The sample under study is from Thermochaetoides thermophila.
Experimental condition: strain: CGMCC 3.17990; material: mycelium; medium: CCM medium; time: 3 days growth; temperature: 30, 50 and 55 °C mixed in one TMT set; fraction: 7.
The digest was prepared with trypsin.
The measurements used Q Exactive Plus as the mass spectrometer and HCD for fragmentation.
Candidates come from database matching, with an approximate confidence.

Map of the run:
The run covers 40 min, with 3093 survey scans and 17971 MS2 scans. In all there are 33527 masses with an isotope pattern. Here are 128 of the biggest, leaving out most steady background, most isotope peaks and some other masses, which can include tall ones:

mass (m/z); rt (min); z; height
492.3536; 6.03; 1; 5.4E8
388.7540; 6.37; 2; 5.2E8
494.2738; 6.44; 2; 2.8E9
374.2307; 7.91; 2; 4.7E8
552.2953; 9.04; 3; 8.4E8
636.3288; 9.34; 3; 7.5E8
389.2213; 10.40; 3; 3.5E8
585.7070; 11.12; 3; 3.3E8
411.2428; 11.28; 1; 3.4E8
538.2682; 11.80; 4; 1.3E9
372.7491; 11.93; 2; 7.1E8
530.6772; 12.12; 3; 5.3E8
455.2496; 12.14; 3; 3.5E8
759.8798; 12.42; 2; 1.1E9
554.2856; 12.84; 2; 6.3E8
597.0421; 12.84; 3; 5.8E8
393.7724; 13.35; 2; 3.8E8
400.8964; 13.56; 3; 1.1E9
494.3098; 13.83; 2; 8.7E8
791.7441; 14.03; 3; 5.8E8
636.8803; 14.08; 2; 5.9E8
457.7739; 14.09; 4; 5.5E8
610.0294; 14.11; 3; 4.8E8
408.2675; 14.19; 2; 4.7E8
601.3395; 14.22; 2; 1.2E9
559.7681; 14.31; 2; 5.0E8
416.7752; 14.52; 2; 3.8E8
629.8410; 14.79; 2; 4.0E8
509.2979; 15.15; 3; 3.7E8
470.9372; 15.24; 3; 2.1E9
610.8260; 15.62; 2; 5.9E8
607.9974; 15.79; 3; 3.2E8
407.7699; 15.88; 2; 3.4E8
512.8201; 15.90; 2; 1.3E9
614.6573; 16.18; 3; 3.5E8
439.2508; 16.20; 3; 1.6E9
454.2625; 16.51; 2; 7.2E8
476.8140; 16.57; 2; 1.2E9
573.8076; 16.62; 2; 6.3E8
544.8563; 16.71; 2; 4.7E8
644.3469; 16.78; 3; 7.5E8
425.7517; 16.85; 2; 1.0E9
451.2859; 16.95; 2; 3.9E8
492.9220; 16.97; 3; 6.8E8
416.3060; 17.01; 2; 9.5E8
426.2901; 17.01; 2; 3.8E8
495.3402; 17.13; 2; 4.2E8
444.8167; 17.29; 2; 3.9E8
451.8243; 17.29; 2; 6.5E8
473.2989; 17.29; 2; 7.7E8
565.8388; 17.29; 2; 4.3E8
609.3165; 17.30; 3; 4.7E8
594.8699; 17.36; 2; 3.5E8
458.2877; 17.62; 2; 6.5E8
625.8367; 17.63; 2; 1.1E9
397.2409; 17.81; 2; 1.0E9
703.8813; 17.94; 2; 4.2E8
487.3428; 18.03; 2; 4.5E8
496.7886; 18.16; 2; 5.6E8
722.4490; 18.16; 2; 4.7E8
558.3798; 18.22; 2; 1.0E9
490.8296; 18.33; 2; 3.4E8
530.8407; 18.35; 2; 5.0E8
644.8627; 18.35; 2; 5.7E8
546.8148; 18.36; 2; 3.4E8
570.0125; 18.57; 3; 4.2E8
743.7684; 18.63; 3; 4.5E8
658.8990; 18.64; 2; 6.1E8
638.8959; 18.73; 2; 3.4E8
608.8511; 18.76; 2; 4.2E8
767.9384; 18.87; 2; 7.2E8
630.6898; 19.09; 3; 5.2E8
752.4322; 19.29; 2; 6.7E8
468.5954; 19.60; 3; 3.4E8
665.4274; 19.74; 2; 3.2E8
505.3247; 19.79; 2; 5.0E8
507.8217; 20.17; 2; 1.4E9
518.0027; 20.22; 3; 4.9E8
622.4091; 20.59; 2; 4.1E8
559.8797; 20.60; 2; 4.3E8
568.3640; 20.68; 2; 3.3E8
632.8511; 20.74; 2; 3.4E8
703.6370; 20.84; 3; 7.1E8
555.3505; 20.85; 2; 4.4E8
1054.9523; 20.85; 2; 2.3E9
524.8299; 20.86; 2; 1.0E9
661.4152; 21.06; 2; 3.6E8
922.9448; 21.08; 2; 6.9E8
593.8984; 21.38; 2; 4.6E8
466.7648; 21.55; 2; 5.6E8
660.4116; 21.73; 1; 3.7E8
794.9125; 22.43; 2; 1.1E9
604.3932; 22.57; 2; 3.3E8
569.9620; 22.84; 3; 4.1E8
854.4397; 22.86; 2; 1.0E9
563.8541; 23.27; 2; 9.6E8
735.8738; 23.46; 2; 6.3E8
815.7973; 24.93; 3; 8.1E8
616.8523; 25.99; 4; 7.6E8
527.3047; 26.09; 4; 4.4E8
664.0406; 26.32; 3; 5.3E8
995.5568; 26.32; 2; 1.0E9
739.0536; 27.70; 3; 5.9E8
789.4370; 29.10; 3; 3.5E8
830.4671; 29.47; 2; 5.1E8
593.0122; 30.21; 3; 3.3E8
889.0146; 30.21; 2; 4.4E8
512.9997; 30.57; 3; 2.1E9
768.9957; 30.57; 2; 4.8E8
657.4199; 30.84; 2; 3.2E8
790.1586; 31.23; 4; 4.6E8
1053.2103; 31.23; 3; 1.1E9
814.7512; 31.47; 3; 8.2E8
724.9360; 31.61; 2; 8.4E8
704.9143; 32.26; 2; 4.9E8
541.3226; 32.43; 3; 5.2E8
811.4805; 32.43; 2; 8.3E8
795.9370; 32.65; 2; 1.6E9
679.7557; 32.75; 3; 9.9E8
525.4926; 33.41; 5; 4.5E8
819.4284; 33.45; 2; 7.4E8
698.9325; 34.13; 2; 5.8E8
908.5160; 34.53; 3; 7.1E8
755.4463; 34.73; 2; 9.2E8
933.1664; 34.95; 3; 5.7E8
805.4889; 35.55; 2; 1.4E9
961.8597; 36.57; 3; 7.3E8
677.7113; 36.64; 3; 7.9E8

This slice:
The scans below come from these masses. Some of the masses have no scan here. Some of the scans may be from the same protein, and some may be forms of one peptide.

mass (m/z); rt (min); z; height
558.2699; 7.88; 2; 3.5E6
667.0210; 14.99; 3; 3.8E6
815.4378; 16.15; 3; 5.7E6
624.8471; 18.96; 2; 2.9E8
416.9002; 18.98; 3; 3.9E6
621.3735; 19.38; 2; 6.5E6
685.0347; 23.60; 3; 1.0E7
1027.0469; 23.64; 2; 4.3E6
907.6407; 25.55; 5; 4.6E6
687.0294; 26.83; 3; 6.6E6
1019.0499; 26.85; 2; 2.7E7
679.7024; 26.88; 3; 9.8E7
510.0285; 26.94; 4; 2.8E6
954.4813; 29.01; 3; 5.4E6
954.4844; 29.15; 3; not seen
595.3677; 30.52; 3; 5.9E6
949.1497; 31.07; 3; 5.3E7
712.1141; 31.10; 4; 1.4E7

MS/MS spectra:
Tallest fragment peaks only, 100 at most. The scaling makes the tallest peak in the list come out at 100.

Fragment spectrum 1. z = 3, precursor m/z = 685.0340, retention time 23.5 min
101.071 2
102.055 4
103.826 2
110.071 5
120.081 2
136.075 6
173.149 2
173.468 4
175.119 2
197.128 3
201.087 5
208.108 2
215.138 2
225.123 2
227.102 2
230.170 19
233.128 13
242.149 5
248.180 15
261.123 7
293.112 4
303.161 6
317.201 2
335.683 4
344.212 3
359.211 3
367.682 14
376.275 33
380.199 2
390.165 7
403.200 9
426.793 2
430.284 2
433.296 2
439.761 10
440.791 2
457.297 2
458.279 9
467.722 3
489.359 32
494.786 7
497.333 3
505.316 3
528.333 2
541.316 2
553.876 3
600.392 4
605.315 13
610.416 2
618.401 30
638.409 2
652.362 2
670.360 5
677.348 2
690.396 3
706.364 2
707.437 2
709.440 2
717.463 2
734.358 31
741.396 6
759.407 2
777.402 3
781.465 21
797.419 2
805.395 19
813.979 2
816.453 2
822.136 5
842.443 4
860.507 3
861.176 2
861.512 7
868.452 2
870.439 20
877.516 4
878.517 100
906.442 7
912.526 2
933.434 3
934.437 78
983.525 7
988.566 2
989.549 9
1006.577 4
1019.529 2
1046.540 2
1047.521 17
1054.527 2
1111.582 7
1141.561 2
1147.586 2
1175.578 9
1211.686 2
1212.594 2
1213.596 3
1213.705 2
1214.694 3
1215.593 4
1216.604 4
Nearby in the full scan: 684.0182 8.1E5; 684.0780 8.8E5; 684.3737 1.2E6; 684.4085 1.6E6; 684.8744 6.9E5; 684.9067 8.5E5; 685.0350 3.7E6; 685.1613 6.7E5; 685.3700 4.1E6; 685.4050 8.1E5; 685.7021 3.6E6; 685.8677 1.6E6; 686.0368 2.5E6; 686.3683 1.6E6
Ions assigned: 878.517 [y5+] | 934.437 [b6+] | 376.275 [y1+] | 489.359 [y2+] | 734.358 [b4+] | 618.401 [y3+] | 781.465 [y4+] | 870.439 [b6-CH4SO+] | 805.395 [b5+] | 230.170 [intact tag] | 1047.521 [b7+] | 233.128 [internal PY-CO] | 605.315 [b3+] | 439.761 [y5++] | 989.549 [y6-NH3+] | 458.279 [b2+] | 1175.578 [b8+] | 494.786 [y6-H2O++] | 983.525 [b7-CH4SO+] | 906.442 [a6+] | 390.165 [internal PYE] | 1111.582 [b8-CH4SO+] | 261.123 [internal PY] | 136.075 [Imm-Y] | 741.396 [b5-CH4SO+] | 242.149 [internal IQ] | 201.087 [internal EA] | 670.360 [b4-CH4SO+] | 102.055 [Imm-E] | 1006.577 [y6+] | 600.392 [y3-H2O+] | 293.112 [internal YE] | 359.211 [b1+] | 777.402 [a5+] | 860.507 [y5-H2O+] | 988.566 [y6-H2O+] | 101.071 [Imm-Q] | 541.316 [b3-CH4SO+] | 430.284 [a2+] | 706.364 [a4+] | 1019.529 [a7+] | 1147.586 [a8+]
ID: [TMT6plex]-EVM[Oxidation]EAEIQPYELK[TMT6plex] [near certain, 99%]
Protein: Putative thiamin pyrophosphate binding protein (CTHT_0021400, G0S3I7, Chaetomium thermophilum)

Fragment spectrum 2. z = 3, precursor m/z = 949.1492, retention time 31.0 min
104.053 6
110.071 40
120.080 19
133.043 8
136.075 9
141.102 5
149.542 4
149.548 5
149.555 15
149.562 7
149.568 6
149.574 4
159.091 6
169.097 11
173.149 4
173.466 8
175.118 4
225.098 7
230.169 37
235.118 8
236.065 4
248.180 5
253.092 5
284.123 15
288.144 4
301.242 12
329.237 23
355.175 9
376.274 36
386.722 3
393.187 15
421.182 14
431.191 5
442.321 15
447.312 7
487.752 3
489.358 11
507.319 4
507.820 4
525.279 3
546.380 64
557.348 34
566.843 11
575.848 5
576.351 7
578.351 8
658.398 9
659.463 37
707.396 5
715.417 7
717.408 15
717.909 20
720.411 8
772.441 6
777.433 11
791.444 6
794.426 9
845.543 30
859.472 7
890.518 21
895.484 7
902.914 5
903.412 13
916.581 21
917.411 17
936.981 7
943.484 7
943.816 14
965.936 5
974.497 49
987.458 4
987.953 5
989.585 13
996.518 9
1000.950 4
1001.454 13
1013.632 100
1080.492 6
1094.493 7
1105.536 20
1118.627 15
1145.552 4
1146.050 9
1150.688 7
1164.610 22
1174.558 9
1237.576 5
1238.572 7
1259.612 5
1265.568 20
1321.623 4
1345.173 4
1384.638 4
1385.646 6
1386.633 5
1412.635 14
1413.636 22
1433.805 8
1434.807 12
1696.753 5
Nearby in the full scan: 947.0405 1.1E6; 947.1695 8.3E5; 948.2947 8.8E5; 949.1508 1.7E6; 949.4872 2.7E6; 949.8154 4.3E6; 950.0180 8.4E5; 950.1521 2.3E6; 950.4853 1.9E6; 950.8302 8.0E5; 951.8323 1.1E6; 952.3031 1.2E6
Ions assigned: 1013.632 [y7+] | 546.380 [y3+] | 974.497 [b8+] | 110.071 [Imm-H] | 659.463 [y4+] | 230.169 [intact tag] | 376.274 [y1+] | 557.348 [b3+] | 845.543 [y5+] | 329.237 [b1+] | 1413.636 [b11+ isotope] | 916.581 [y6+] | 717.909 [y11++ isotope] | 1105.536 [b9+] | 1265.568 [b10+] | 120.080 [Imm-F] | 717.408 [y11++] | 284.123 [internal PAD] | 442.321 [b2+] | 1412.635 [b11+] | 421.182 [internal PADH] | 301.242 [a1+] | 1434.807 [y11+ isotope] | 489.358 [y2+] | 169.097 [internal PA] | 658.398 [b4+] | 355.175 [internal PAW] | 1433.805 [y11+] | 133.043 [Imm-C(cam)] | 235.118 [internal HP] | 859.472 [b7+] | 225.098 [internal DH-CO] | 576.351 [y8++ isotope] | 1150.688 [y8+] | 1238.572 [a10+ isotope] | 715.417 [b5+] | 159.091 [Imm-W] | 772.441 [b6+] | 1385.646 [a11+ isotope] | 104.053 [Imm-M] | 431.191 [internal FPAD] | 575.848 [y8++] | 1237.576 [a10+] | 253.092 [internal DH] | 141.102 [internal PA-CO] | 1000.950 [b17++] | 507.820 [y7++ isotope] | 1384.638 [a11+] | 507.319 [y7++] | 525.279 [internal PAWLG]
ID: [TMT6plex]-VLDTGGSDMC[Carbamidomethyl]FPADHPAWLGLK[TMT6plex] [near certain, 99%]
Protein: Putative thiamin pyrophosphate binding protein (CTHT_0021400, G0S3I7, Chaetomium thermophilum)

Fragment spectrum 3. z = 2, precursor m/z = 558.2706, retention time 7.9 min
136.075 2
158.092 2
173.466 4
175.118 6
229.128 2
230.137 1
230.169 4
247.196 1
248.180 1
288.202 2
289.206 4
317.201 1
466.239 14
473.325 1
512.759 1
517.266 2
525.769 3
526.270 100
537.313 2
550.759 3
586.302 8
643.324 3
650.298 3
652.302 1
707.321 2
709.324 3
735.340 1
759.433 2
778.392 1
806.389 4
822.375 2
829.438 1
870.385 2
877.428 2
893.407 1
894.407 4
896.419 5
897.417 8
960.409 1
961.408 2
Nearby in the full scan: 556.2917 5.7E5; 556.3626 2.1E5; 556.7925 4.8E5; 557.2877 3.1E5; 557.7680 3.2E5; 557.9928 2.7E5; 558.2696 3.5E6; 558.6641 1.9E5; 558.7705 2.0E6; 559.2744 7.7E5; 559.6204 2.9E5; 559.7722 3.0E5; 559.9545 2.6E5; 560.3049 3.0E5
Ions assigned: 526.270 [precursor-CH4SO++] | 466.239 [y4+] | 586.302 [b4-CH4SO+] | 175.118 [y1+] | 806.389 [b6-CH4SO+] | 230.169 [intact tag] | 289.206 [a1+] | 650.298 [b4+] | 643.324 [b5-CH4SO+] | 136.075 [Imm-Y] | 229.128 [y2-NH3+] | 877.428 [b7-CH4SO+] | 870.385 [b6+] | 517.266 [b3-H2O+] | 158.092 [y1-NH3+] | 707.321 [b5+] | 652.302 [y6+] | 735.340 [y7-CH4SO+] | 317.201 [b1+]
ID: [TMT6plex]-SM[Oxidation]ADGYAR [near certain, 99%]
Protein: Putative thiamin pyrophosphate binding protein (CTHT_0021400, G0S3I7, Chaetomium thermophilum)

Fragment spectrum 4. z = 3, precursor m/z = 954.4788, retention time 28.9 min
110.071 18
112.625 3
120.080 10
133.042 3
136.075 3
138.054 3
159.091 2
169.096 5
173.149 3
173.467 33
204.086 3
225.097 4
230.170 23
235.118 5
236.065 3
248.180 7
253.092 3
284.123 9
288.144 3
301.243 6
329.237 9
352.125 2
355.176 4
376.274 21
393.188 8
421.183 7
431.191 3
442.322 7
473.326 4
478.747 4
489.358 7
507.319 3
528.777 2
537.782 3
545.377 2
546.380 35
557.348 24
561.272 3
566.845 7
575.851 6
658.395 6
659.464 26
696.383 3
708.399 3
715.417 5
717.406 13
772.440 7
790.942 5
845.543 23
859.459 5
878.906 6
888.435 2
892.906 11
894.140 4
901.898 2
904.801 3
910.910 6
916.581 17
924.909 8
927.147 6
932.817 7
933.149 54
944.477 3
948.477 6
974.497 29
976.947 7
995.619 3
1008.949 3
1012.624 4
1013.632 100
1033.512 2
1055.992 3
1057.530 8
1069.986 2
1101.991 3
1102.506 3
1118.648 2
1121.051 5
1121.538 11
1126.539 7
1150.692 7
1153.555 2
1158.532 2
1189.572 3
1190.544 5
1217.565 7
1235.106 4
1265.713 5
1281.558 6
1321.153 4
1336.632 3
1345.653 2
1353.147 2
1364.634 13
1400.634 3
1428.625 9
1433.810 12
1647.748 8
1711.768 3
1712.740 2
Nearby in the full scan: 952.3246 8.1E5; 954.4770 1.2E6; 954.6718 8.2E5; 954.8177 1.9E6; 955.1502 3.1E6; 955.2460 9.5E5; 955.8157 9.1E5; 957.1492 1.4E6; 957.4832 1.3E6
Compared with scan 2, the neutral mass is about 15.99 Da heavier. The peaks in common include scan 2's y5+, y6+, y7+, y7++, y8+, y8++, y11+ and y11++. Moved by the same mass, divided by the ion's charge: that scan's b9+ to 1121.538, b10+ to 1281.558, b11+ to 1428.625, b17++ to 1008.949.
Ions assigned: 1013.632 [y7+] | 933.149 [precursor-CH4SO+++] | 546.380 [y3+] | 974.497 [b8+] | 659.464 [y4+] | 557.348 [b3+] | 845.543 [y5+] | 230.170 [intact tag] | 376.274 [y1+] | 110.071 [Imm-H] | 916.581 [y6+] | 717.406 [y11++] | 1364.634 [b11-CH4SO+] | 1433.810 [y11+] | 1121.538 [b9+] | 120.080 [Imm-F] | 1428.625 [b11+] | 284.123 [internal PAD] | 329.237 [b1+] | 1647.748 [b14-CH4SO+] | 1057.530 [b9-CH4SO+] | 924.909 [b15++] | 442.322 [b2+] | 489.358 [y2+] | 1150.692 [y8+] | 1217.565 [b10-CH4SO+] | 421.183 [internal PADH] | 772.440 [b6+] | 1281.558 [b10+] | 658.395 [b4+] | 301.243 [a1+] | 575.851 [y8++] | 948.477 [precursor-H2O+++] | 715.417 [b5+] | 1265.713 [y9+] | 169.096 [internal PA] | 790.942 [y12++] | 235.118 [internal HP] | 225.097 [internal DH-CO] | 355.176 [internal PAW] | 1400.634 [a11+] | 1008.949 [b17++] | 133.042 [Imm-C(cam)] | 253.092 [internal DH] | 944.477 [y14++] | 507.319 [y7++] | 1101.991 [b18++] | 708.399 [y11-H2O++] | 431.191 [internal FPAD] | 1158.532 [b19++] | 159.091 [Imm-W]
ID: [TMT6plex]-VLDTGGSDM[Oxidation]C[Carbamidomethyl]FPADHPAWLGLK[TMT6plex] [near certain, 99%]
Protein: Putative thiamin pyrophosphate binding protein (CTHT_0021400, G0S3I7, Chaetomium thermophilum)

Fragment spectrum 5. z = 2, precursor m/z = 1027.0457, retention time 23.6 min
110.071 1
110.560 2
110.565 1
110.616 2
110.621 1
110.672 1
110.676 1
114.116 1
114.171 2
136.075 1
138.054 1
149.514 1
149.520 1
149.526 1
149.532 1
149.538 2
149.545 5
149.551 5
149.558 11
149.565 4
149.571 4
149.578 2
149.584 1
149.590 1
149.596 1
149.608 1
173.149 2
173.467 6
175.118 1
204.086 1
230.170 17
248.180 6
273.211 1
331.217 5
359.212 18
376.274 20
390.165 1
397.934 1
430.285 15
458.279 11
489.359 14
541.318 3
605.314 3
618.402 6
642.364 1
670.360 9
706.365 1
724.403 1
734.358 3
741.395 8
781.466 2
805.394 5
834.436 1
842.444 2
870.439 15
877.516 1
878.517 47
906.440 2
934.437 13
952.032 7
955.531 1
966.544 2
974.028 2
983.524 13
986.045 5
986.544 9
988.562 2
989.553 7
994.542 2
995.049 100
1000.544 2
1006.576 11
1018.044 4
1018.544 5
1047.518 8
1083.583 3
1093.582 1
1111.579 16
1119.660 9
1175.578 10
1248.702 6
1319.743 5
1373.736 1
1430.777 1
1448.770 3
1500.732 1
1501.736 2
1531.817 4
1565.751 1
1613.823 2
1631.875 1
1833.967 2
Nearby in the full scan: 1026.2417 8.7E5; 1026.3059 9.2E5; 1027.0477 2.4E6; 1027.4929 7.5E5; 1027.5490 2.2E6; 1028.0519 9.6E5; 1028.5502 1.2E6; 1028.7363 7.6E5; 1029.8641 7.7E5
The same neutral mass as scan 1, in a different charge state and at about the same time. The peaks in common include scan 1's b7+, b8+, y1+, y2+, y3+, y4+, y5+ and y6+.
Ions assigned: 995.049 [precursor-CH4SO++] | 878.517 [y5+] | 376.274 [y1+] | 359.212 [b1+] | 230.170 [intact tag] | 1111.579 [b8-CH4SO+] | 430.285 [a2+] | 870.439 [b6-CH4SO+] | 489.359 [y2+] | 983.524 [b7-CH4SO+] | 934.437 [b6+] | 458.279 [b2+] | 1006.576 [y6+] | 1175.578 [b8+] | 1119.660 [y7+] | 670.360 [b4-CH4SO+] | 741.395 [b5-CH4SO+] | 1047.518 [b7+] | 989.553 [y6-NH3+] | 618.402 [y3+] | 1248.702 [y8+] | 1018.544 [precursor-NH3++] | 331.217 [a1+] | 1319.743 [y9+] | 805.394 [b5+] | 1531.817 [y11-CH4SO+] | 1018.044 [precursor-H2O++] | 541.318 [b3-CH4SO+] | 734.358 [b4+] | 605.314 [b3+] | 1448.770 [y10+] | 988.562 [y6-H2O+] | 906.440 [a6+] | 1613.823 [b12-CH4SO+] | 781.466 [y4+] | 706.365 [a4+] | 390.165 [internal PYE] | 1430.777 [y10-H2O+] | 1500.732 [b11-CH4SO+] | 136.075 [Imm-Y]
ID: [TMT6plex]-EVM[Oxidation]EAEIQPYELK[TMT6plex] [near certain, 99%]
Protein: Putative thiamin pyrophosphate binding protein (CTHT_0021400, G0S3I7, Chaetomium thermophilum)

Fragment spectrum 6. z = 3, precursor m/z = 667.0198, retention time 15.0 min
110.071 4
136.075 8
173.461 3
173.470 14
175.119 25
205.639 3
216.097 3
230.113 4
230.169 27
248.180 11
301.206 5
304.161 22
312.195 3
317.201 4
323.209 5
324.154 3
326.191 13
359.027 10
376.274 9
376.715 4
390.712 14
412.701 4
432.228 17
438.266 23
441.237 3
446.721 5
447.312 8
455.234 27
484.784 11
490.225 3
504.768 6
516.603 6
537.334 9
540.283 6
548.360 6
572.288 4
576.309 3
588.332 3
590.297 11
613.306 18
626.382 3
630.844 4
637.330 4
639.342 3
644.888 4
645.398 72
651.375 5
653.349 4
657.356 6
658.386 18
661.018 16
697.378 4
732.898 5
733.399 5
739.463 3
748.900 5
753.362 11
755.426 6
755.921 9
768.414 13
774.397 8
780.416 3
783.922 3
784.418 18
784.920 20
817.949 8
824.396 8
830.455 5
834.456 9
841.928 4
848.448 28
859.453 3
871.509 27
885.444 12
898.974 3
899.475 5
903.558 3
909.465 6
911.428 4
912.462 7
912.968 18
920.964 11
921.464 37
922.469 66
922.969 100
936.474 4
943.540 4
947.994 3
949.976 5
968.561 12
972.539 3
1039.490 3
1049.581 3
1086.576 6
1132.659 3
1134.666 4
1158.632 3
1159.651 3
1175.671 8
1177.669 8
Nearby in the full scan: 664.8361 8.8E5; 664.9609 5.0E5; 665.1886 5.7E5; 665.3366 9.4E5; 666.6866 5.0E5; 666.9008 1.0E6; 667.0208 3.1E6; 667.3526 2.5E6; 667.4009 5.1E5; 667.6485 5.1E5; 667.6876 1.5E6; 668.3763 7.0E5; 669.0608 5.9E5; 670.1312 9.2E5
Ions assigned: 848.448 [b12++] | 230.169 [intact tag] | 175.119 [y1+] | 304.161 [y2+] | 784.920 [y12++ isotope] | 784.418 [y12++] | 912.968 [b13++] | 432.228 [b2+] | 661.018 [precursor-H2O+++] | 753.362 [b5+] | 590.297 [b4+] | 136.075 [Imm-Y] | 824.396 [b6+] | 748.900 [y11++] | 830.455 [y5-NH3+] | 841.928 [y13++] | 317.201 [b1+] | 943.540 [y6-NH3+] | 911.428 [b7+] | 572.288 [b4-H2O+] | 1039.490 [b8+] | 588.332 [y8++] | 1158.632 [y8-NH3+] | 490.225 [y4+] | 783.922 [b11++]
ID: [TMT6plex]-SDASYASQLK[TMT6plex]GEER [near certain, 99%]
Protein: Putative thiamin pyrophosphate binding protein (CTHT_0021400, G0S3I7, Chaetomium thermophilum)

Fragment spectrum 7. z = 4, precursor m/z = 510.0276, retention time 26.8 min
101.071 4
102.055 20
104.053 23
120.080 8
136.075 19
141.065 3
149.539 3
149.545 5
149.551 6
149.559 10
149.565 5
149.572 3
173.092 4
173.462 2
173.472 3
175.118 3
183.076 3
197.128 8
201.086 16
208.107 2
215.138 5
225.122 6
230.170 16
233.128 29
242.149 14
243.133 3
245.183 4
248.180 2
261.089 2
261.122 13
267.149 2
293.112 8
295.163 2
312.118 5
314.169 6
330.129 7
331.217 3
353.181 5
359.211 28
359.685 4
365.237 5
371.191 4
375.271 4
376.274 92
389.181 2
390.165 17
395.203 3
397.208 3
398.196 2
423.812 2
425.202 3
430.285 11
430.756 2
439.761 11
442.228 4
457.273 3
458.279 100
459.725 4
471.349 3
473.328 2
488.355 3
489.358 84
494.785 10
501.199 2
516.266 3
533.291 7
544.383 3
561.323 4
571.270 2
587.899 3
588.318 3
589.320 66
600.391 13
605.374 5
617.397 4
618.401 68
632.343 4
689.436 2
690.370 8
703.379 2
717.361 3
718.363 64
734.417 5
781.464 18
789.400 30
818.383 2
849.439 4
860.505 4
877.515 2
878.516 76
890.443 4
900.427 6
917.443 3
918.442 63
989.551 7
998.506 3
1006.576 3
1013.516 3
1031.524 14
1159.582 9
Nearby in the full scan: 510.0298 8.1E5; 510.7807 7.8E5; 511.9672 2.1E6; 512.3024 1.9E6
Relative to scan 5, the neutral mass is about 16.00 Da lighter. Recurring here: scan 5's b1+, b2+, y1+, y2+, y3+, y4+, y5+ and y6+. Moved by the same mass: scan 5's b3+ to 589.320, b4+ to 718.363, b5+ to 789.400, b6+ to 918.442, b7+ to 1031.524.
Ions assigned: 458.279 [b2+] | 376.274 [y1+] | 489.358 [y2+] | 878.516 [y5+] | 618.401 [y3+] | 589.320 [b3+] | 718.363 [b4+] | 918.442 [b6+] | 789.400 [b5+] | 233.128 [internal PY-CO] | 359.211 [b1+] | 104.053 [Imm-M] | 102.055 [Imm-E] | 136.075 [Imm-Y] | 781.464 [y4+] | 390.165 [internal PYE] | 230.170 [intact tag] | 201.086 [internal EA] | 242.149 [internal IQ] | 1031.524 [b7+] | 261.122 [internal PY] | 600.391 [y3-H2O+] | 430.285 [a2+] | 439.761 [y5++] | 494.785 [y6-H2O++] | 1159.582 [b8+] | 293.112 [internal YE] | 690.370 [a4+] | 330.129 [internal EAE] | 989.551 [y6-NH3+] | 900.427 [b6-H2O+] | 225.122 [internal EI-H2O] | 314.169 [internal AEI] | 312.118 [internal EAE-H2O] | 215.138 [internal EI-CO] | 353.181 [internal EIQ-H2O] | 860.505 [y5-H2O+] | 101.071 [Imm-Q] | 245.183 [y2++] | 561.323 [a3+] | 371.191 [internal EIQ] | 890.443 [a6+] | 442.228 [internal AEIQ] | 173.092 [internal EA-CO] | 1006.576 [y6+] | 331.217 [a1+] | 183.076 [internal EA-H2O] | 471.349 [y2-H2O+] | 243.133 [internal EI] | 1013.516 [b7-H2O+] | 389.181 [internal QPY] | 261.089 [internal ME] | 430.756 [y5-H2O++]
ID: [TMT6plex]-EVMEAEIQPYELK[TMT6plex] [near certain, 99%]
Protein: Putative thiamin pyrophosphate binding protein (CTHT_0021400, G0S3I7, Chaetomium thermophilum)

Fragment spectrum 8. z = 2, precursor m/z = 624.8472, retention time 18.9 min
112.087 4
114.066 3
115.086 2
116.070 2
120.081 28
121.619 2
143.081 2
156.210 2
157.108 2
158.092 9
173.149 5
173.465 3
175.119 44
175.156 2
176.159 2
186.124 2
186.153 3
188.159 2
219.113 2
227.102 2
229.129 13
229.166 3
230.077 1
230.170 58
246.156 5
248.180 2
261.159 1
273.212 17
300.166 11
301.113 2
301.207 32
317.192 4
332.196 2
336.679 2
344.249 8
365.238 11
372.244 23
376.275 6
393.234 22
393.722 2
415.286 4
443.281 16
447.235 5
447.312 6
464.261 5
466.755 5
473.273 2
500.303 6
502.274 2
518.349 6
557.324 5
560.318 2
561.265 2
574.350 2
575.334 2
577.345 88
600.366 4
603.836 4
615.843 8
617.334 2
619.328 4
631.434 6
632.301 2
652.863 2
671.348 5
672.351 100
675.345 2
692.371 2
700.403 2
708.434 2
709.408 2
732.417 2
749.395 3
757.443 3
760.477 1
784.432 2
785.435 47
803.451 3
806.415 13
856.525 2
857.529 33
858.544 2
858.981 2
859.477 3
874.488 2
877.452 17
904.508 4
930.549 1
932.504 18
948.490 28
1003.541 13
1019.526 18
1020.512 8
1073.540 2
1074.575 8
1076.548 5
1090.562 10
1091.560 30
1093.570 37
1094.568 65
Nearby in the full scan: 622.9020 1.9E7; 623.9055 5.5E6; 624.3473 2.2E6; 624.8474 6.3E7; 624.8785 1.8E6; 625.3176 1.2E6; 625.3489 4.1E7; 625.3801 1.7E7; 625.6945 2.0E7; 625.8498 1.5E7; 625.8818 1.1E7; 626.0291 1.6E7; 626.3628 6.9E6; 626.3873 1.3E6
Ions assigned: 672.351 [b6+] | 577.345 [y5+] | 230.170 [intact tag] | 785.435 [b7+] | 175.119 [y1+] | 301.207 [b1+] | 948.490 [y10+] | 120.081 [Imm-F] | 372.244 [b2+] | 932.504 [b8+] | 877.452 [y9+] | 273.212 [a1+] | 443.281 [b3+] | 1003.541 [b9+] | 806.415 [y8+] | 229.129 [y2-NH3+] | 300.166 [y3-NH3+] | 158.092 [y1-NH3+] | 615.843 [precursor-H2O++] | 1074.575 [b10+] | 344.249 [a2+] | 500.303 [b4+] | 464.261 [y4+] | 246.156 [y2+] | 447.235 [y4-NH3+] | 557.324 [b5+] | 317.192 [y3+] | 904.508 [a8+] | 415.286 [a3+] | 112.087 [Imm-R-NH3] | 749.395 [y7+] | 757.443 [a7+] | 675.345 [y6-NH3+] | 143.081 [internal AA] | 332.196 [internal LFA] | 115.086 [internal AA-CO] | 219.113 [internal FA] | 157.108 [y1-H2O+] | 560.318 [y5-NH3+] | 692.371 [y6+] | 301.113 [internal AGGD] | 230.077 [internal GGD] | 261.159 [internal LF]
ID: [TMT6plex]-AAAGGDLFAAR [near certain, 99%]
Protein: Putative thiamin pyrophosphate binding protein (CTHT_0021400, G0S3I7, Chaetomium thermophilum)
Further peaks fit a co-eluting peptide: [TMT6plex]-YPELAAK[TMT6plex] (2+), giving 376.275 [y1+] | 447.312 [y2+] | 518.349 [y3+] | 619.328 [b3+] | 631.434 [y4+] | 760.477 [y5+] | 803.451 [b5+] | 857.529 [y6+] | 874.488 [b6+]

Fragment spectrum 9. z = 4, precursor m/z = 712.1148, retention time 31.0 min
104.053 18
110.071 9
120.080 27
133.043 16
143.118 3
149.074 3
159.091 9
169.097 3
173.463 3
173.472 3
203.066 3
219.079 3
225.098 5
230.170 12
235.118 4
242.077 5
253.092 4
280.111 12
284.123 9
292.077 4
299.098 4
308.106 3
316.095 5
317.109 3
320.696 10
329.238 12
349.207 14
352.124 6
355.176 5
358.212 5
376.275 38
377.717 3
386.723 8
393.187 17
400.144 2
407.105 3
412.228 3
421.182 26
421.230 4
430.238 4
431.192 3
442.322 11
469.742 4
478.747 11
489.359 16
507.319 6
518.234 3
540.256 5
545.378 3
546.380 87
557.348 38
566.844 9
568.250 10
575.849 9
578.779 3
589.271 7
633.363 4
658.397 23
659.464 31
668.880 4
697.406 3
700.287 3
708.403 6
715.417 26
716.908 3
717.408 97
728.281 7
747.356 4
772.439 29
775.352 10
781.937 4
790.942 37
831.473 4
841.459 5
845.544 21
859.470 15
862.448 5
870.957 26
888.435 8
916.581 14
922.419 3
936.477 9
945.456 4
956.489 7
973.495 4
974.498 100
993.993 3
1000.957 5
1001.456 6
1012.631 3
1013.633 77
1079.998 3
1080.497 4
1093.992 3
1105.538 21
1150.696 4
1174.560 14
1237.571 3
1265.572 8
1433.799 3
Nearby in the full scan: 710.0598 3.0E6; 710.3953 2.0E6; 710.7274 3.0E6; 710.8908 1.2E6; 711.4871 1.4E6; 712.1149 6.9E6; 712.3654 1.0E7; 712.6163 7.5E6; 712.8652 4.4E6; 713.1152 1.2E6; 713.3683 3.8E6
The same neutral mass as scan 2, in a different charge state and at about the same time. Recurring here: that scan's y5+, y6+, y7+, y7++, y8+, y8++, y11+ and y11++.
Ions assigned: 974.498 [b8+] | 717.408 [y11++] | 546.380 [y3+] | 1013.633 [y7+] | 557.348 [b3+] | 376.275 [y1+] | 790.942 [y12++] | 659.464 [y4+] | 772.439 [b6+] | 120.080 [Imm-F] | 421.182 [internal PADH] | 715.417 [b5+] | 870.957 [y13++] | 658.397 [b4+] | 845.544 [y5+] | 1105.538 [b9+] | 104.053 [Imm-M] | 133.043 [Imm-C(cam)] | 489.359 [y2+] | 859.470 [b7+] | 916.581 [y6+] | 280.111 [internal C[Carbamidomethyl]F-CO] | 329.238 [b1+] | 230.170 [intact tag] | 442.322 [b2+] | 575.849 [y8++] | 284.123 [internal PAD] | 159.091 [Imm-W] | 936.477 [y14++] | 110.071 [Imm-H] | 1265.572 [b10+] | 589.271 [internal PADHPA] | 956.489 [b8-H2O+] | 1001.456 [b17++ isotope] | 708.403 [y11-H2O++] | 507.319 [y7++] | 862.448 [y13-NH3++] | 841.459 [b7-H2O+] | 1000.957 [b17++] | 225.098 [internal DH-CO] | 355.176 [internal PAW] | 831.473 [a7+] | 781.937 [y12-H2O++] | 292.077 [internal MC[Carbamidomethyl]] | 1150.696 [y8+] | 668.880 [y10++] | 235.118 [internal HP] | 633.363 [y9++] | 253.092 [internal DH] | 203.066 [internal SD] | 308.106 [internal C[Carbamidomethyl]F] | 993.993 [y15++] | 431.192 [internal FPAD] | 317.109 [internal GGSD] | 697.406 [b5-H2O+] | 1237.571 [a10+] | 407.105 [internal DMC[Carbamidomethyl]] | 1093.992 [b18++] | 169.097 [internal PA] | 1433.799 [y11+] | 518.234 [internal PADHP]
ID: [TMT6plex]-VLDTGGSDMC[Carbamidomethyl]FPADHPAWLGLK[TMT6plex] [near certain, 99%]
Protein: Putative thiamin pyrophosphate binding protein (CTHT_0021400, G0S3I7, Chaetomium thermophilum)

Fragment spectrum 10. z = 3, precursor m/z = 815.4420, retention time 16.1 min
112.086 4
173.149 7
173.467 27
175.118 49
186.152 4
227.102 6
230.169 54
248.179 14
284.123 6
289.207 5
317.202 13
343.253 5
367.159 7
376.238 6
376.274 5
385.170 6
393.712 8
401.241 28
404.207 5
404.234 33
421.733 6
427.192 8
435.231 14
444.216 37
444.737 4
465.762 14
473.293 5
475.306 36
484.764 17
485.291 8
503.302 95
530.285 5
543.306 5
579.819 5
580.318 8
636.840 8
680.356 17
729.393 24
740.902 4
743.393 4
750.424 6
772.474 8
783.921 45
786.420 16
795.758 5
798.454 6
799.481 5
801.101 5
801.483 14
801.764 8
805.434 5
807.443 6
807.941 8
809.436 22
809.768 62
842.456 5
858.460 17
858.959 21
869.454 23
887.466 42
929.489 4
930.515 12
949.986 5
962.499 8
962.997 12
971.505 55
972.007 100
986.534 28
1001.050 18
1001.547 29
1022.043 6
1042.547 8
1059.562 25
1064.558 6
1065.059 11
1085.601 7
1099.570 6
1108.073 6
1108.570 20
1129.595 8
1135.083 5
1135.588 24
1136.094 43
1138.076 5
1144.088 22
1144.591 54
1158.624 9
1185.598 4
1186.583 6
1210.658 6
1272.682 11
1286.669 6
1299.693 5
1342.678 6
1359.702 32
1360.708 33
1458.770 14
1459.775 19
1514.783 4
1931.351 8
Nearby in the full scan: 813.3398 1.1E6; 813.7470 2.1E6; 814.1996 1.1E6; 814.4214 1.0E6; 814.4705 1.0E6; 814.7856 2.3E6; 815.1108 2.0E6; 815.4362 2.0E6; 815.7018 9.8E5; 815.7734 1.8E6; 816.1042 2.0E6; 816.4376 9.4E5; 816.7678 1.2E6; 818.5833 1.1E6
Ions assigned: nothing assigned
ID: unknown

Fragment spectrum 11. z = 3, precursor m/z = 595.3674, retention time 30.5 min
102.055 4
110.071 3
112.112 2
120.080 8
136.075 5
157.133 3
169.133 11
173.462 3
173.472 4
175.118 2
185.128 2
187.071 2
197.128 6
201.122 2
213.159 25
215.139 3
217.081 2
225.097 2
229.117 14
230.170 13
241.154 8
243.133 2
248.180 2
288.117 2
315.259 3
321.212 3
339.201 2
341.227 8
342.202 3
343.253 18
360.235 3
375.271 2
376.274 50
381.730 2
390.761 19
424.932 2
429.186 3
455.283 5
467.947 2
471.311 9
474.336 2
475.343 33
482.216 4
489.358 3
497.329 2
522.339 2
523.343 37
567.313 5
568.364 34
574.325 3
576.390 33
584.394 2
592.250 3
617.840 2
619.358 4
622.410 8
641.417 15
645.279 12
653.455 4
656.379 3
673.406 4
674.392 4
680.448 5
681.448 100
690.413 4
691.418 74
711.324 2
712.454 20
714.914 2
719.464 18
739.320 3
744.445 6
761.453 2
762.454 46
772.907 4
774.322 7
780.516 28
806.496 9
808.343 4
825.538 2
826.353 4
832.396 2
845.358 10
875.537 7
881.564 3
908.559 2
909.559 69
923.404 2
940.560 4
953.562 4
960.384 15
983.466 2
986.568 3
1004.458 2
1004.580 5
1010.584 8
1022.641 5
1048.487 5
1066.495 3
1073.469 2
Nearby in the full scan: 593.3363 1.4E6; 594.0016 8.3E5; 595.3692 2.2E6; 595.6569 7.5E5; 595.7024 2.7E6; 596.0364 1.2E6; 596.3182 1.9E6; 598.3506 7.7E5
Ions assigned: 681.448 [b5+] | 691.418 [y4+] | 909.559 [b7+] | 376.274 [y1+] | 762.454 [y5+] | 568.364 [b4+] | 576.390 [y3+] | 475.343 [y2+] | 780.516 [b6+] | 213.159 [internal LV] | 343.253 [b1+] | 229.117 [internal VE] | 230.170 [intact tag] | 875.537 [y6+] | 744.445 [y5-H2O+] | 1004.580 [y7+] | 1022.641 [b8+] | 455.283 [internal LVEL] | 567.313 [internal PGALVE] | 102.055 [Imm-E] | 673.406 [y4-H2O+] | 653.455 [a5+] | 674.392 [y4-NH3+] | 215.139 [internal EL-CO] | 315.259 [a1+] | 342.202 [internal LVE] | 157.133 [internal AL-CO] | 986.568 [y7-H2O+] | 881.564 [a7+] | 288.117 [internal AN[Deamidated]T] | 185.128 [internal AL] | 381.730 [y5++] | 497.329 [b3+] | 243.133 [internal EL] | 187.071 [internal AN[Deamidated]] | 217.081 [internal N[Deamidated]T] | 339.201 [internal PGAL] | 201.122 [internal TV]
ID: [TMT6plex]-IPGALVELAN[Deamidated]TVK[TMT6plex] [near certain, 99%]
Protein: Putative thiamin pyrophosphate binding protein (CTHT_0021400, G0S3I7, Chaetomium thermophilum)

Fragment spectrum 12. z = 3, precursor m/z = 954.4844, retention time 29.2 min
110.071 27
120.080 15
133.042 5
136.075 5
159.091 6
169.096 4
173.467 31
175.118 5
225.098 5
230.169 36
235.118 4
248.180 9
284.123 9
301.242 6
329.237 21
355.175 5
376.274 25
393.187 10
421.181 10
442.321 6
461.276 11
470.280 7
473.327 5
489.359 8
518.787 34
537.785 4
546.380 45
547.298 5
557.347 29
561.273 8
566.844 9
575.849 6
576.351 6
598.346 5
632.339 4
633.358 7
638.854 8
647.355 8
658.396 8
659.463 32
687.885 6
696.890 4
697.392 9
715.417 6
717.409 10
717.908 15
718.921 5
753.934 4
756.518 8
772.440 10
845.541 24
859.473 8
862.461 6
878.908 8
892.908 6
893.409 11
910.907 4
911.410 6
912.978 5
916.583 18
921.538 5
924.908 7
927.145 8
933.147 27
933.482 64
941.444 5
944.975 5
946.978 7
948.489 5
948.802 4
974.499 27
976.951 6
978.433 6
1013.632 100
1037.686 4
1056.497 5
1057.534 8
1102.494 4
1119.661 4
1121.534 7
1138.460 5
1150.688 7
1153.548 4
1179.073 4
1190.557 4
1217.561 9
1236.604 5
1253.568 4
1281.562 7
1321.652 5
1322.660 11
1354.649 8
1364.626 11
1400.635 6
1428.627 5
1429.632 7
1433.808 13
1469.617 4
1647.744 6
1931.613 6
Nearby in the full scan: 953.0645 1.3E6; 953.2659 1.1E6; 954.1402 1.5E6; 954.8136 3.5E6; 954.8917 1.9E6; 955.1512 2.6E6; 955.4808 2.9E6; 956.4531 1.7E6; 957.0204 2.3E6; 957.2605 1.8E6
The same precursor as scan 4 and at about the same time. The peaks in common include that scan's y4+, y5+, y6+, y7+, y8+, y8++, y11+ and y11++.
Ions assigned: 1013.632 [y7+] | 933.482 [precursor-CH4SO+++ isotope] | 546.380 [y3+] | 230.169 [intact tag] | 659.463 [y4+] | 557.347 [b3+] | 933.147 [precursor-CH4SO+++] | 110.071 [Imm-H] | 974.499 [b8+] | 376.274 [y1+] | 845.541 [y5+] | 329.237 [b1+] | 916.583 [y6+] | 120.080 [Imm-F] | 717.908 [y11++ isotope] | 1433.808 [y11+] | 1364.626 [b11-CH4SO+] | 772.440 [b6+] | 717.409 [y11++] | 421.181 [internal PADH] | 284.123 [internal PAD] | 1217.561 [b10-CH4SO+] | 1057.534 [b9-CH4SO+] | 658.396 [b4+] | 859.473 [b7+] | 489.359 [y2+] | 1121.534 [b9+] | 1150.688 [y8+] | 1429.632 [b11+ isotope] | 633.358 [y9++] | 924.908 [b15++] | 1281.562 [b10+] | 301.242 [a1+] | 715.417 [b5+] | 576.351 [y8++ isotope] | 159.091 [Imm-W] | 442.321 [b2+] | 575.849 [y8++] | 1647.744 [b14-CH4SO+] | 1400.635 [a11+] | 1428.627 [b11+] | 133.042 [Imm-C(cam)] | 355.175 [internal PAW] | 948.489 [precursor-H2O+++] | 169.096 [internal PA] | 948.802 [precursor-NH3+++] | 235.118 [internal HP] | 1253.568 [a10+]
ID: [TMT6plex]-VLDTGGSDM[Oxidation]C[Carbamidomethyl]FPADHPAWLGLK[TMT6plex] [near certain, 99%]
Protein: Putative thiamin pyrophosphate binding protein (CTHT_0021400, G0S3I7, Chaetomium thermophilum)

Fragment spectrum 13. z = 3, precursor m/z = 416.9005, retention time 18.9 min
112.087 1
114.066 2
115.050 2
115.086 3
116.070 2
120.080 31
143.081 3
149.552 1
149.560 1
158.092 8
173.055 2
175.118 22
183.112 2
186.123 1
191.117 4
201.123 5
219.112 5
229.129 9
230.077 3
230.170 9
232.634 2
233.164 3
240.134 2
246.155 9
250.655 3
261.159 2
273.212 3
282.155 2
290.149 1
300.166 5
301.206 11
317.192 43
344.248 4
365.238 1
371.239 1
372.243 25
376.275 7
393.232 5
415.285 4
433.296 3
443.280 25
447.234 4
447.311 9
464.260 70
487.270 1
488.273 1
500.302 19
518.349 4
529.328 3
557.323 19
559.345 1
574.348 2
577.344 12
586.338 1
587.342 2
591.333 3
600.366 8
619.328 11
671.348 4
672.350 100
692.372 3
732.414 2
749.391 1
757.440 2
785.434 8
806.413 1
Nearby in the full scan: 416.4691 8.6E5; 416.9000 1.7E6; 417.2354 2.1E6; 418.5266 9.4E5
The same neutral mass as scan 8, at another charge and at about the same time. Shared peaks include that scan's y1+, y2+, y3+, y4+, y5+, y6+, y7+ and y8+.
Ions assigned: 672.350 [b6+] | 464.260 [y4+] | 317.192 [y3+] | 120.080 [Imm-F] | 372.243 [b2+] | 443.280 [b3+] | 175.118 [y1+] | 500.302 [b4+] | 557.323 [b5+] | 577.344 [y5+] | 301.206 [b1+] | 246.155 [y2+] | 229.129 [y2-NH3+] | 230.170 [intact tag] | 158.092 [y1-NH3+] | 785.434 [b7+] | 219.112 [internal FA] | 300.166 [y3-NH3+] | 447.234 [y4-NH3+] | 344.248 [a2+] | 415.285 [a3+] | 191.117 [internal FA-CO] | 233.164 [internal LF-CO] | 115.086 [internal AA-CO] | 273.212 [a1+] | 692.372 [y6+] | 230.077 [internal GGD] | 143.081 [internal AA] | 529.328 [a5+] | 757.440 [a7+] | 115.050 [internal GG] | 173.055 [internal GD] | 232.634 [y4++] | 261.159 [internal LF] | 290.149 [internal FAA] | 806.413 [y8+] | 112.087 [Imm-R-NH3] | 749.391 [y7+]
ID: [TMT6plex]-AAAGGDLFAAR [near certain, 99%]
Protein: Putative thiamin pyrophosphate binding protein (CTHT_0021400, G0S3I7, Chaetomium thermophilum)

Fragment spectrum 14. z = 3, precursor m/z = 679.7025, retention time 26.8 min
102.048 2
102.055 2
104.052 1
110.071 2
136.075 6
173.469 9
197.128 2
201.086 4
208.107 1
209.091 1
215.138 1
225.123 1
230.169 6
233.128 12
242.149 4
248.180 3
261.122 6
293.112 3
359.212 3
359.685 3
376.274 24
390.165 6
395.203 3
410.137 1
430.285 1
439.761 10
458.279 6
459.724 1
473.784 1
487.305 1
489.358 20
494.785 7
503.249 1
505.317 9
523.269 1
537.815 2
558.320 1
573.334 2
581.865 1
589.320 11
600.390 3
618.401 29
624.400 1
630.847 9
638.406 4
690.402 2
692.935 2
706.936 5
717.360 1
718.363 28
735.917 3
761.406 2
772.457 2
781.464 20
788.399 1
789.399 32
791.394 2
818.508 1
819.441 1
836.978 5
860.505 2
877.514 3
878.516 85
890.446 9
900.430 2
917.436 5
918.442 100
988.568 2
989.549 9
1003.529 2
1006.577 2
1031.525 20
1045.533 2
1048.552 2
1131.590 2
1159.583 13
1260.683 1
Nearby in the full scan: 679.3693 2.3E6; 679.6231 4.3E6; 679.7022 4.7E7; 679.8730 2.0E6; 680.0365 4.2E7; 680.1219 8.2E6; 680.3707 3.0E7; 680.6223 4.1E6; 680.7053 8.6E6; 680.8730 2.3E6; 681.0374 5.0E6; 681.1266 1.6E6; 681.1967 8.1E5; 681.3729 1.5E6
The same neutral mass as scan 7, in a different charge state and at about the same time. Recurring here: that scan's b8+, y1+, y2+, y3+, y4+, y5+, y5++ and y6+.
Ions assigned: 918.442 [b6+] | 878.516 [y5+] | 789.399 [b5+] | 618.401 [y3+] | 718.363 [b4+] | 376.274 [y1+] | 489.358 [y2+] | 1031.525 [b7+] | 781.464 [y4+] | 1159.583 [b8+] | 233.128 [internal PY-CO] | 589.320 [b3+] | 439.761 [y5++] | 890.446 [a6+] | 989.549 [y6-NH3+] | 494.785 [y6-H2O++] | 458.279 [b2+] | 230.169 [intact tag] | 390.165 [internal PYE] | 261.122 [internal PY] | 136.075 [Imm-Y] | 201.086 [internal EA] | 242.149 [internal IQ] | 293.112 [internal YE] | 359.212 [b1+] | 600.390 [y3-H2O+] | 1131.590 [a8+] | 988.568 [y6-H2O+] | 860.505 [y5-H2O+] | 761.406 [a5+] | 1006.577 [y6+] | 102.055 [Imm-E] | 1003.529 [a7+] | 900.430 [b6-H2O+] | 104.052 [Imm-M] | 503.249 [internal PYEL] | 430.285 [a2+]
ID: [TMT6plex]-EVMEAEIQPYELK[TMT6plex] [near certain, 99%]
Protein: Putative thiamin pyrophosphate binding protein (CTHT_0021400, G0S3I7, Chaetomium thermophilum)

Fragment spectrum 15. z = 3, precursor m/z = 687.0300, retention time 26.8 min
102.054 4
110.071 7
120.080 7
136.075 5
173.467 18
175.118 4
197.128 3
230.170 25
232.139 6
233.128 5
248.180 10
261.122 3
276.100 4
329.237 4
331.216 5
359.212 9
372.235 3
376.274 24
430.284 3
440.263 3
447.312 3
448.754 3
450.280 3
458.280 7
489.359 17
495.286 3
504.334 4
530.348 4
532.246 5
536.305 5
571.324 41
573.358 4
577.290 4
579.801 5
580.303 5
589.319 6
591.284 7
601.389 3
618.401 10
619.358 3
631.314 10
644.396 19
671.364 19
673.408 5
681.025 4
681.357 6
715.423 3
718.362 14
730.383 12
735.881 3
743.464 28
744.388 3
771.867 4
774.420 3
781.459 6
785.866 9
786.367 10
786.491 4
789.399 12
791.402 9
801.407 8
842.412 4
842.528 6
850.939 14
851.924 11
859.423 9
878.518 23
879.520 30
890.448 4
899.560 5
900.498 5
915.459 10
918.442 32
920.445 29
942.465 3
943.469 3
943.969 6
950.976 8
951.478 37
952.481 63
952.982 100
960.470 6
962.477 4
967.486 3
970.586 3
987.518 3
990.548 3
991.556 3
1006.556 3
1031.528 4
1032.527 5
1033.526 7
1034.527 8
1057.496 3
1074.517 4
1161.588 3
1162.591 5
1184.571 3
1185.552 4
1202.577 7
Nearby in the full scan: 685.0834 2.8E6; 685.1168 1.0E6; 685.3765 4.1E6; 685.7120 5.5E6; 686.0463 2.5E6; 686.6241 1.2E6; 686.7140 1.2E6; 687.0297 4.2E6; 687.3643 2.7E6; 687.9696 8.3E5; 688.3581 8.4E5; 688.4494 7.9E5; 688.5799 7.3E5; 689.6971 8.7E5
Ions assigned: nothing assigned
ID: no reliable match

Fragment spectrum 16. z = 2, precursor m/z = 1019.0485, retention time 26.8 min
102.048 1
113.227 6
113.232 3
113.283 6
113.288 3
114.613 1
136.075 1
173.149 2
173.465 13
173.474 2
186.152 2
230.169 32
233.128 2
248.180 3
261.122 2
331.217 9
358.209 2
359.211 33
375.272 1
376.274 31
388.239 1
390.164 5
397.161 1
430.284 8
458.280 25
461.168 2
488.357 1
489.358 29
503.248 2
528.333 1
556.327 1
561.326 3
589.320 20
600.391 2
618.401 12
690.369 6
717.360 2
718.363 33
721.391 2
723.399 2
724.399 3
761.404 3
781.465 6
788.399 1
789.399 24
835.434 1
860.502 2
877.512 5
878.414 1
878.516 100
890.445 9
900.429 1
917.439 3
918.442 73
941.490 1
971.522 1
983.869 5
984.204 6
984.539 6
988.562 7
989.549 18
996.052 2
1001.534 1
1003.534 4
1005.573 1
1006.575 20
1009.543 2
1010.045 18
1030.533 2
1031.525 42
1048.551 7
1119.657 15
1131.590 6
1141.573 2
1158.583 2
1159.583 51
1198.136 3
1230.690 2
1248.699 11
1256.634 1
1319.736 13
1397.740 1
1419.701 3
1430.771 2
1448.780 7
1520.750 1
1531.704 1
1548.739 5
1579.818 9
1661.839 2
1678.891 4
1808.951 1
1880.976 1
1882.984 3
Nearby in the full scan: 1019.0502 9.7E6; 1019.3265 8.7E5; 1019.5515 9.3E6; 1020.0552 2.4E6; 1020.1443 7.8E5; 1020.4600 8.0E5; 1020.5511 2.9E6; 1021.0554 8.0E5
Same neutral mass as scan 7, in a different charge state and at about the same time. The peaks in common include scan 7's b7+, b8+, y1+, y2+, y3+, y4+, y5+ and y6+.
Ions assigned: 878.516 [y5+] | 918.442 [b6+] | 1159.583 [b8+] | 1031.525 [b7+] | 718.363 [b4+] | 359.211 [b1+] | 230.169 [intact tag] | 376.274 [y1+] | 489.358 [y2+] | 458.280 [b2+] | 789.399 [b5+] | 1006.575 [y6+] | 589.320 [b3+] | 989.549 [y6-NH3+] | 1010.045 [precursor-H2O++] | 1119.657 [y7+] | 1319.736 [y9+] | 618.401 [y3+] | 1248.699 [y8+] | 331.217 [a1+] | 890.445 [a6+] | 1579.818 [y11+] | 430.284 [a2+] | 1448.780 [y10+] | 988.562 [y6-H2O+] | 1131.590 [a8+] | 690.369 [a4+] | 781.465 [y4+] | 390.164 [internal PYE] | 1548.739 [b11+] | 1003.534 [a7+] | 1678.891 [y12+] | 561.326 [a3+] | 761.404 [a5+] | 1419.701 [b10+] | 1141.573 [b8-H2O+] | 860.502 [y5-H2O+] | 600.391 [y3-H2O+] | 233.128 [internal PY-CO] | 261.122 [internal PY] | 503.248 [internal PYEL] | 1230.690 [y8-H2O+] | 461.168 [internal MEAE] | 1430.771 [y10-H2O+] | 900.429 [b6-H2O+] | 136.075 [Imm-Y] | 1520.750 [a11+] | 1256.634 [b9+] | 1531.704 [b11-NH3+]
ID: [TMT6plex]-EVMEAEIQPYELK[TMT6plex] [near certain, 99%]
Protein: Putative thiamin pyrophosphate binding protein (CTHT_0021400, G0S3I7, Chaetomium thermophilum)

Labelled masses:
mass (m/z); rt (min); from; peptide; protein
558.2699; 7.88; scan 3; [TMT6plex]-SM[Oxidation]ADGYAR; Putative thiamin pyrophosphate binding protein (G0S3I7)
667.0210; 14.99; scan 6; [TMT6plex]-SDASYASQLK[TMT6plex]GEER; Putative thiamin pyrophosphate binding protein (G0S3I7)
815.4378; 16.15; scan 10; unknown; -
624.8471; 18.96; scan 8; [TMT6plex]-AAAGGDLFAAR; Putative thiamin pyrophosphate binding protein (G0S3I7)
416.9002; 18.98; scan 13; [TMT6plex]-AAAGGDLFAAR; Putative thiamin pyrophosphate binding protein (G0S3I7)
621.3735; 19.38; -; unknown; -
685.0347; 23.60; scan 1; [TMT6plex]-EVM[Oxidation]EAEIQPYELK[TMT6plex]; Putative thiamin pyrophosphate binding protein (G0S3I7)
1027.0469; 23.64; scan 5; [TMT6plex]-EVM[Oxidation]EAEIQPYELK[TMT6plex]; Putative thiamin pyrophosphate binding protein (G0S3I7)
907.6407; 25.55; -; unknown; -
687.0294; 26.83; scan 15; unknown; -
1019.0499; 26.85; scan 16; [TMT6plex]-EVMEAEIQPYELK[TMT6plex]; Putative thiamin pyrophosphate binding protein (G0S3I7)
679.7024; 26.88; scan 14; [TMT6plex]-EVMEAEIQPYELK[TMT6plex]; Putative thiamin pyrophosphate binding protein (G0S3I7)
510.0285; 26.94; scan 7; [TMT6plex]-EVMEAEIQPYELK[TMT6plex]; Putative thiamin pyrophosphate binding protein (G0S3I7)
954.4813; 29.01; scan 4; [TMT6plex]-VLDTGGSDM[Oxidation]C[Carbamidomethyl]FPADHPAWLGLK[TMT6plex]; Putative thiamin pyrophosphate binding protein (G0S3I7)
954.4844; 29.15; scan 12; [TMT6plex]-VLDTGGSDM[Oxidation]C[Carbamidomethyl]FPADHPAWLGLK[TMT6plex]; Putative thiamin pyrophosphate binding protein (G0S3I7)
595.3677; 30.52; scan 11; [TMT6plex]-IPGALVELAN[Deamidated]TVK[TMT6plex]; Putative thiamin pyrophosphate binding protein (G0S3I7)
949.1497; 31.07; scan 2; [TMT6plex]-VLDTGGSDMC[Carbamidomethyl]FPADHPAWLGLK[TMT6plex]; Putative thiamin pyrophosphate binding protein (G0S3I7)
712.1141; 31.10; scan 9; [TMT6plex]-VLDTGGSDMC[Carbamidomethyl]FPADHPAWLGLK[TMT6plex]; Putative thiamin pyrophosphate binding protein (G0S3I7)

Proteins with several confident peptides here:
- Scans 1, 2, 3, 4, 5, 6, 7, 8, 9, 11, 12, 13, 14 and 16: 6 peptides of Putative thiamin pyrophosphate binding protein (CTHT_0021400, G0S3I7, Chaetomium thermophilum). These scans cover residues 170-177, 288-300, 343-355, 359-380, 455-468 and 655-665 of its 699 residues.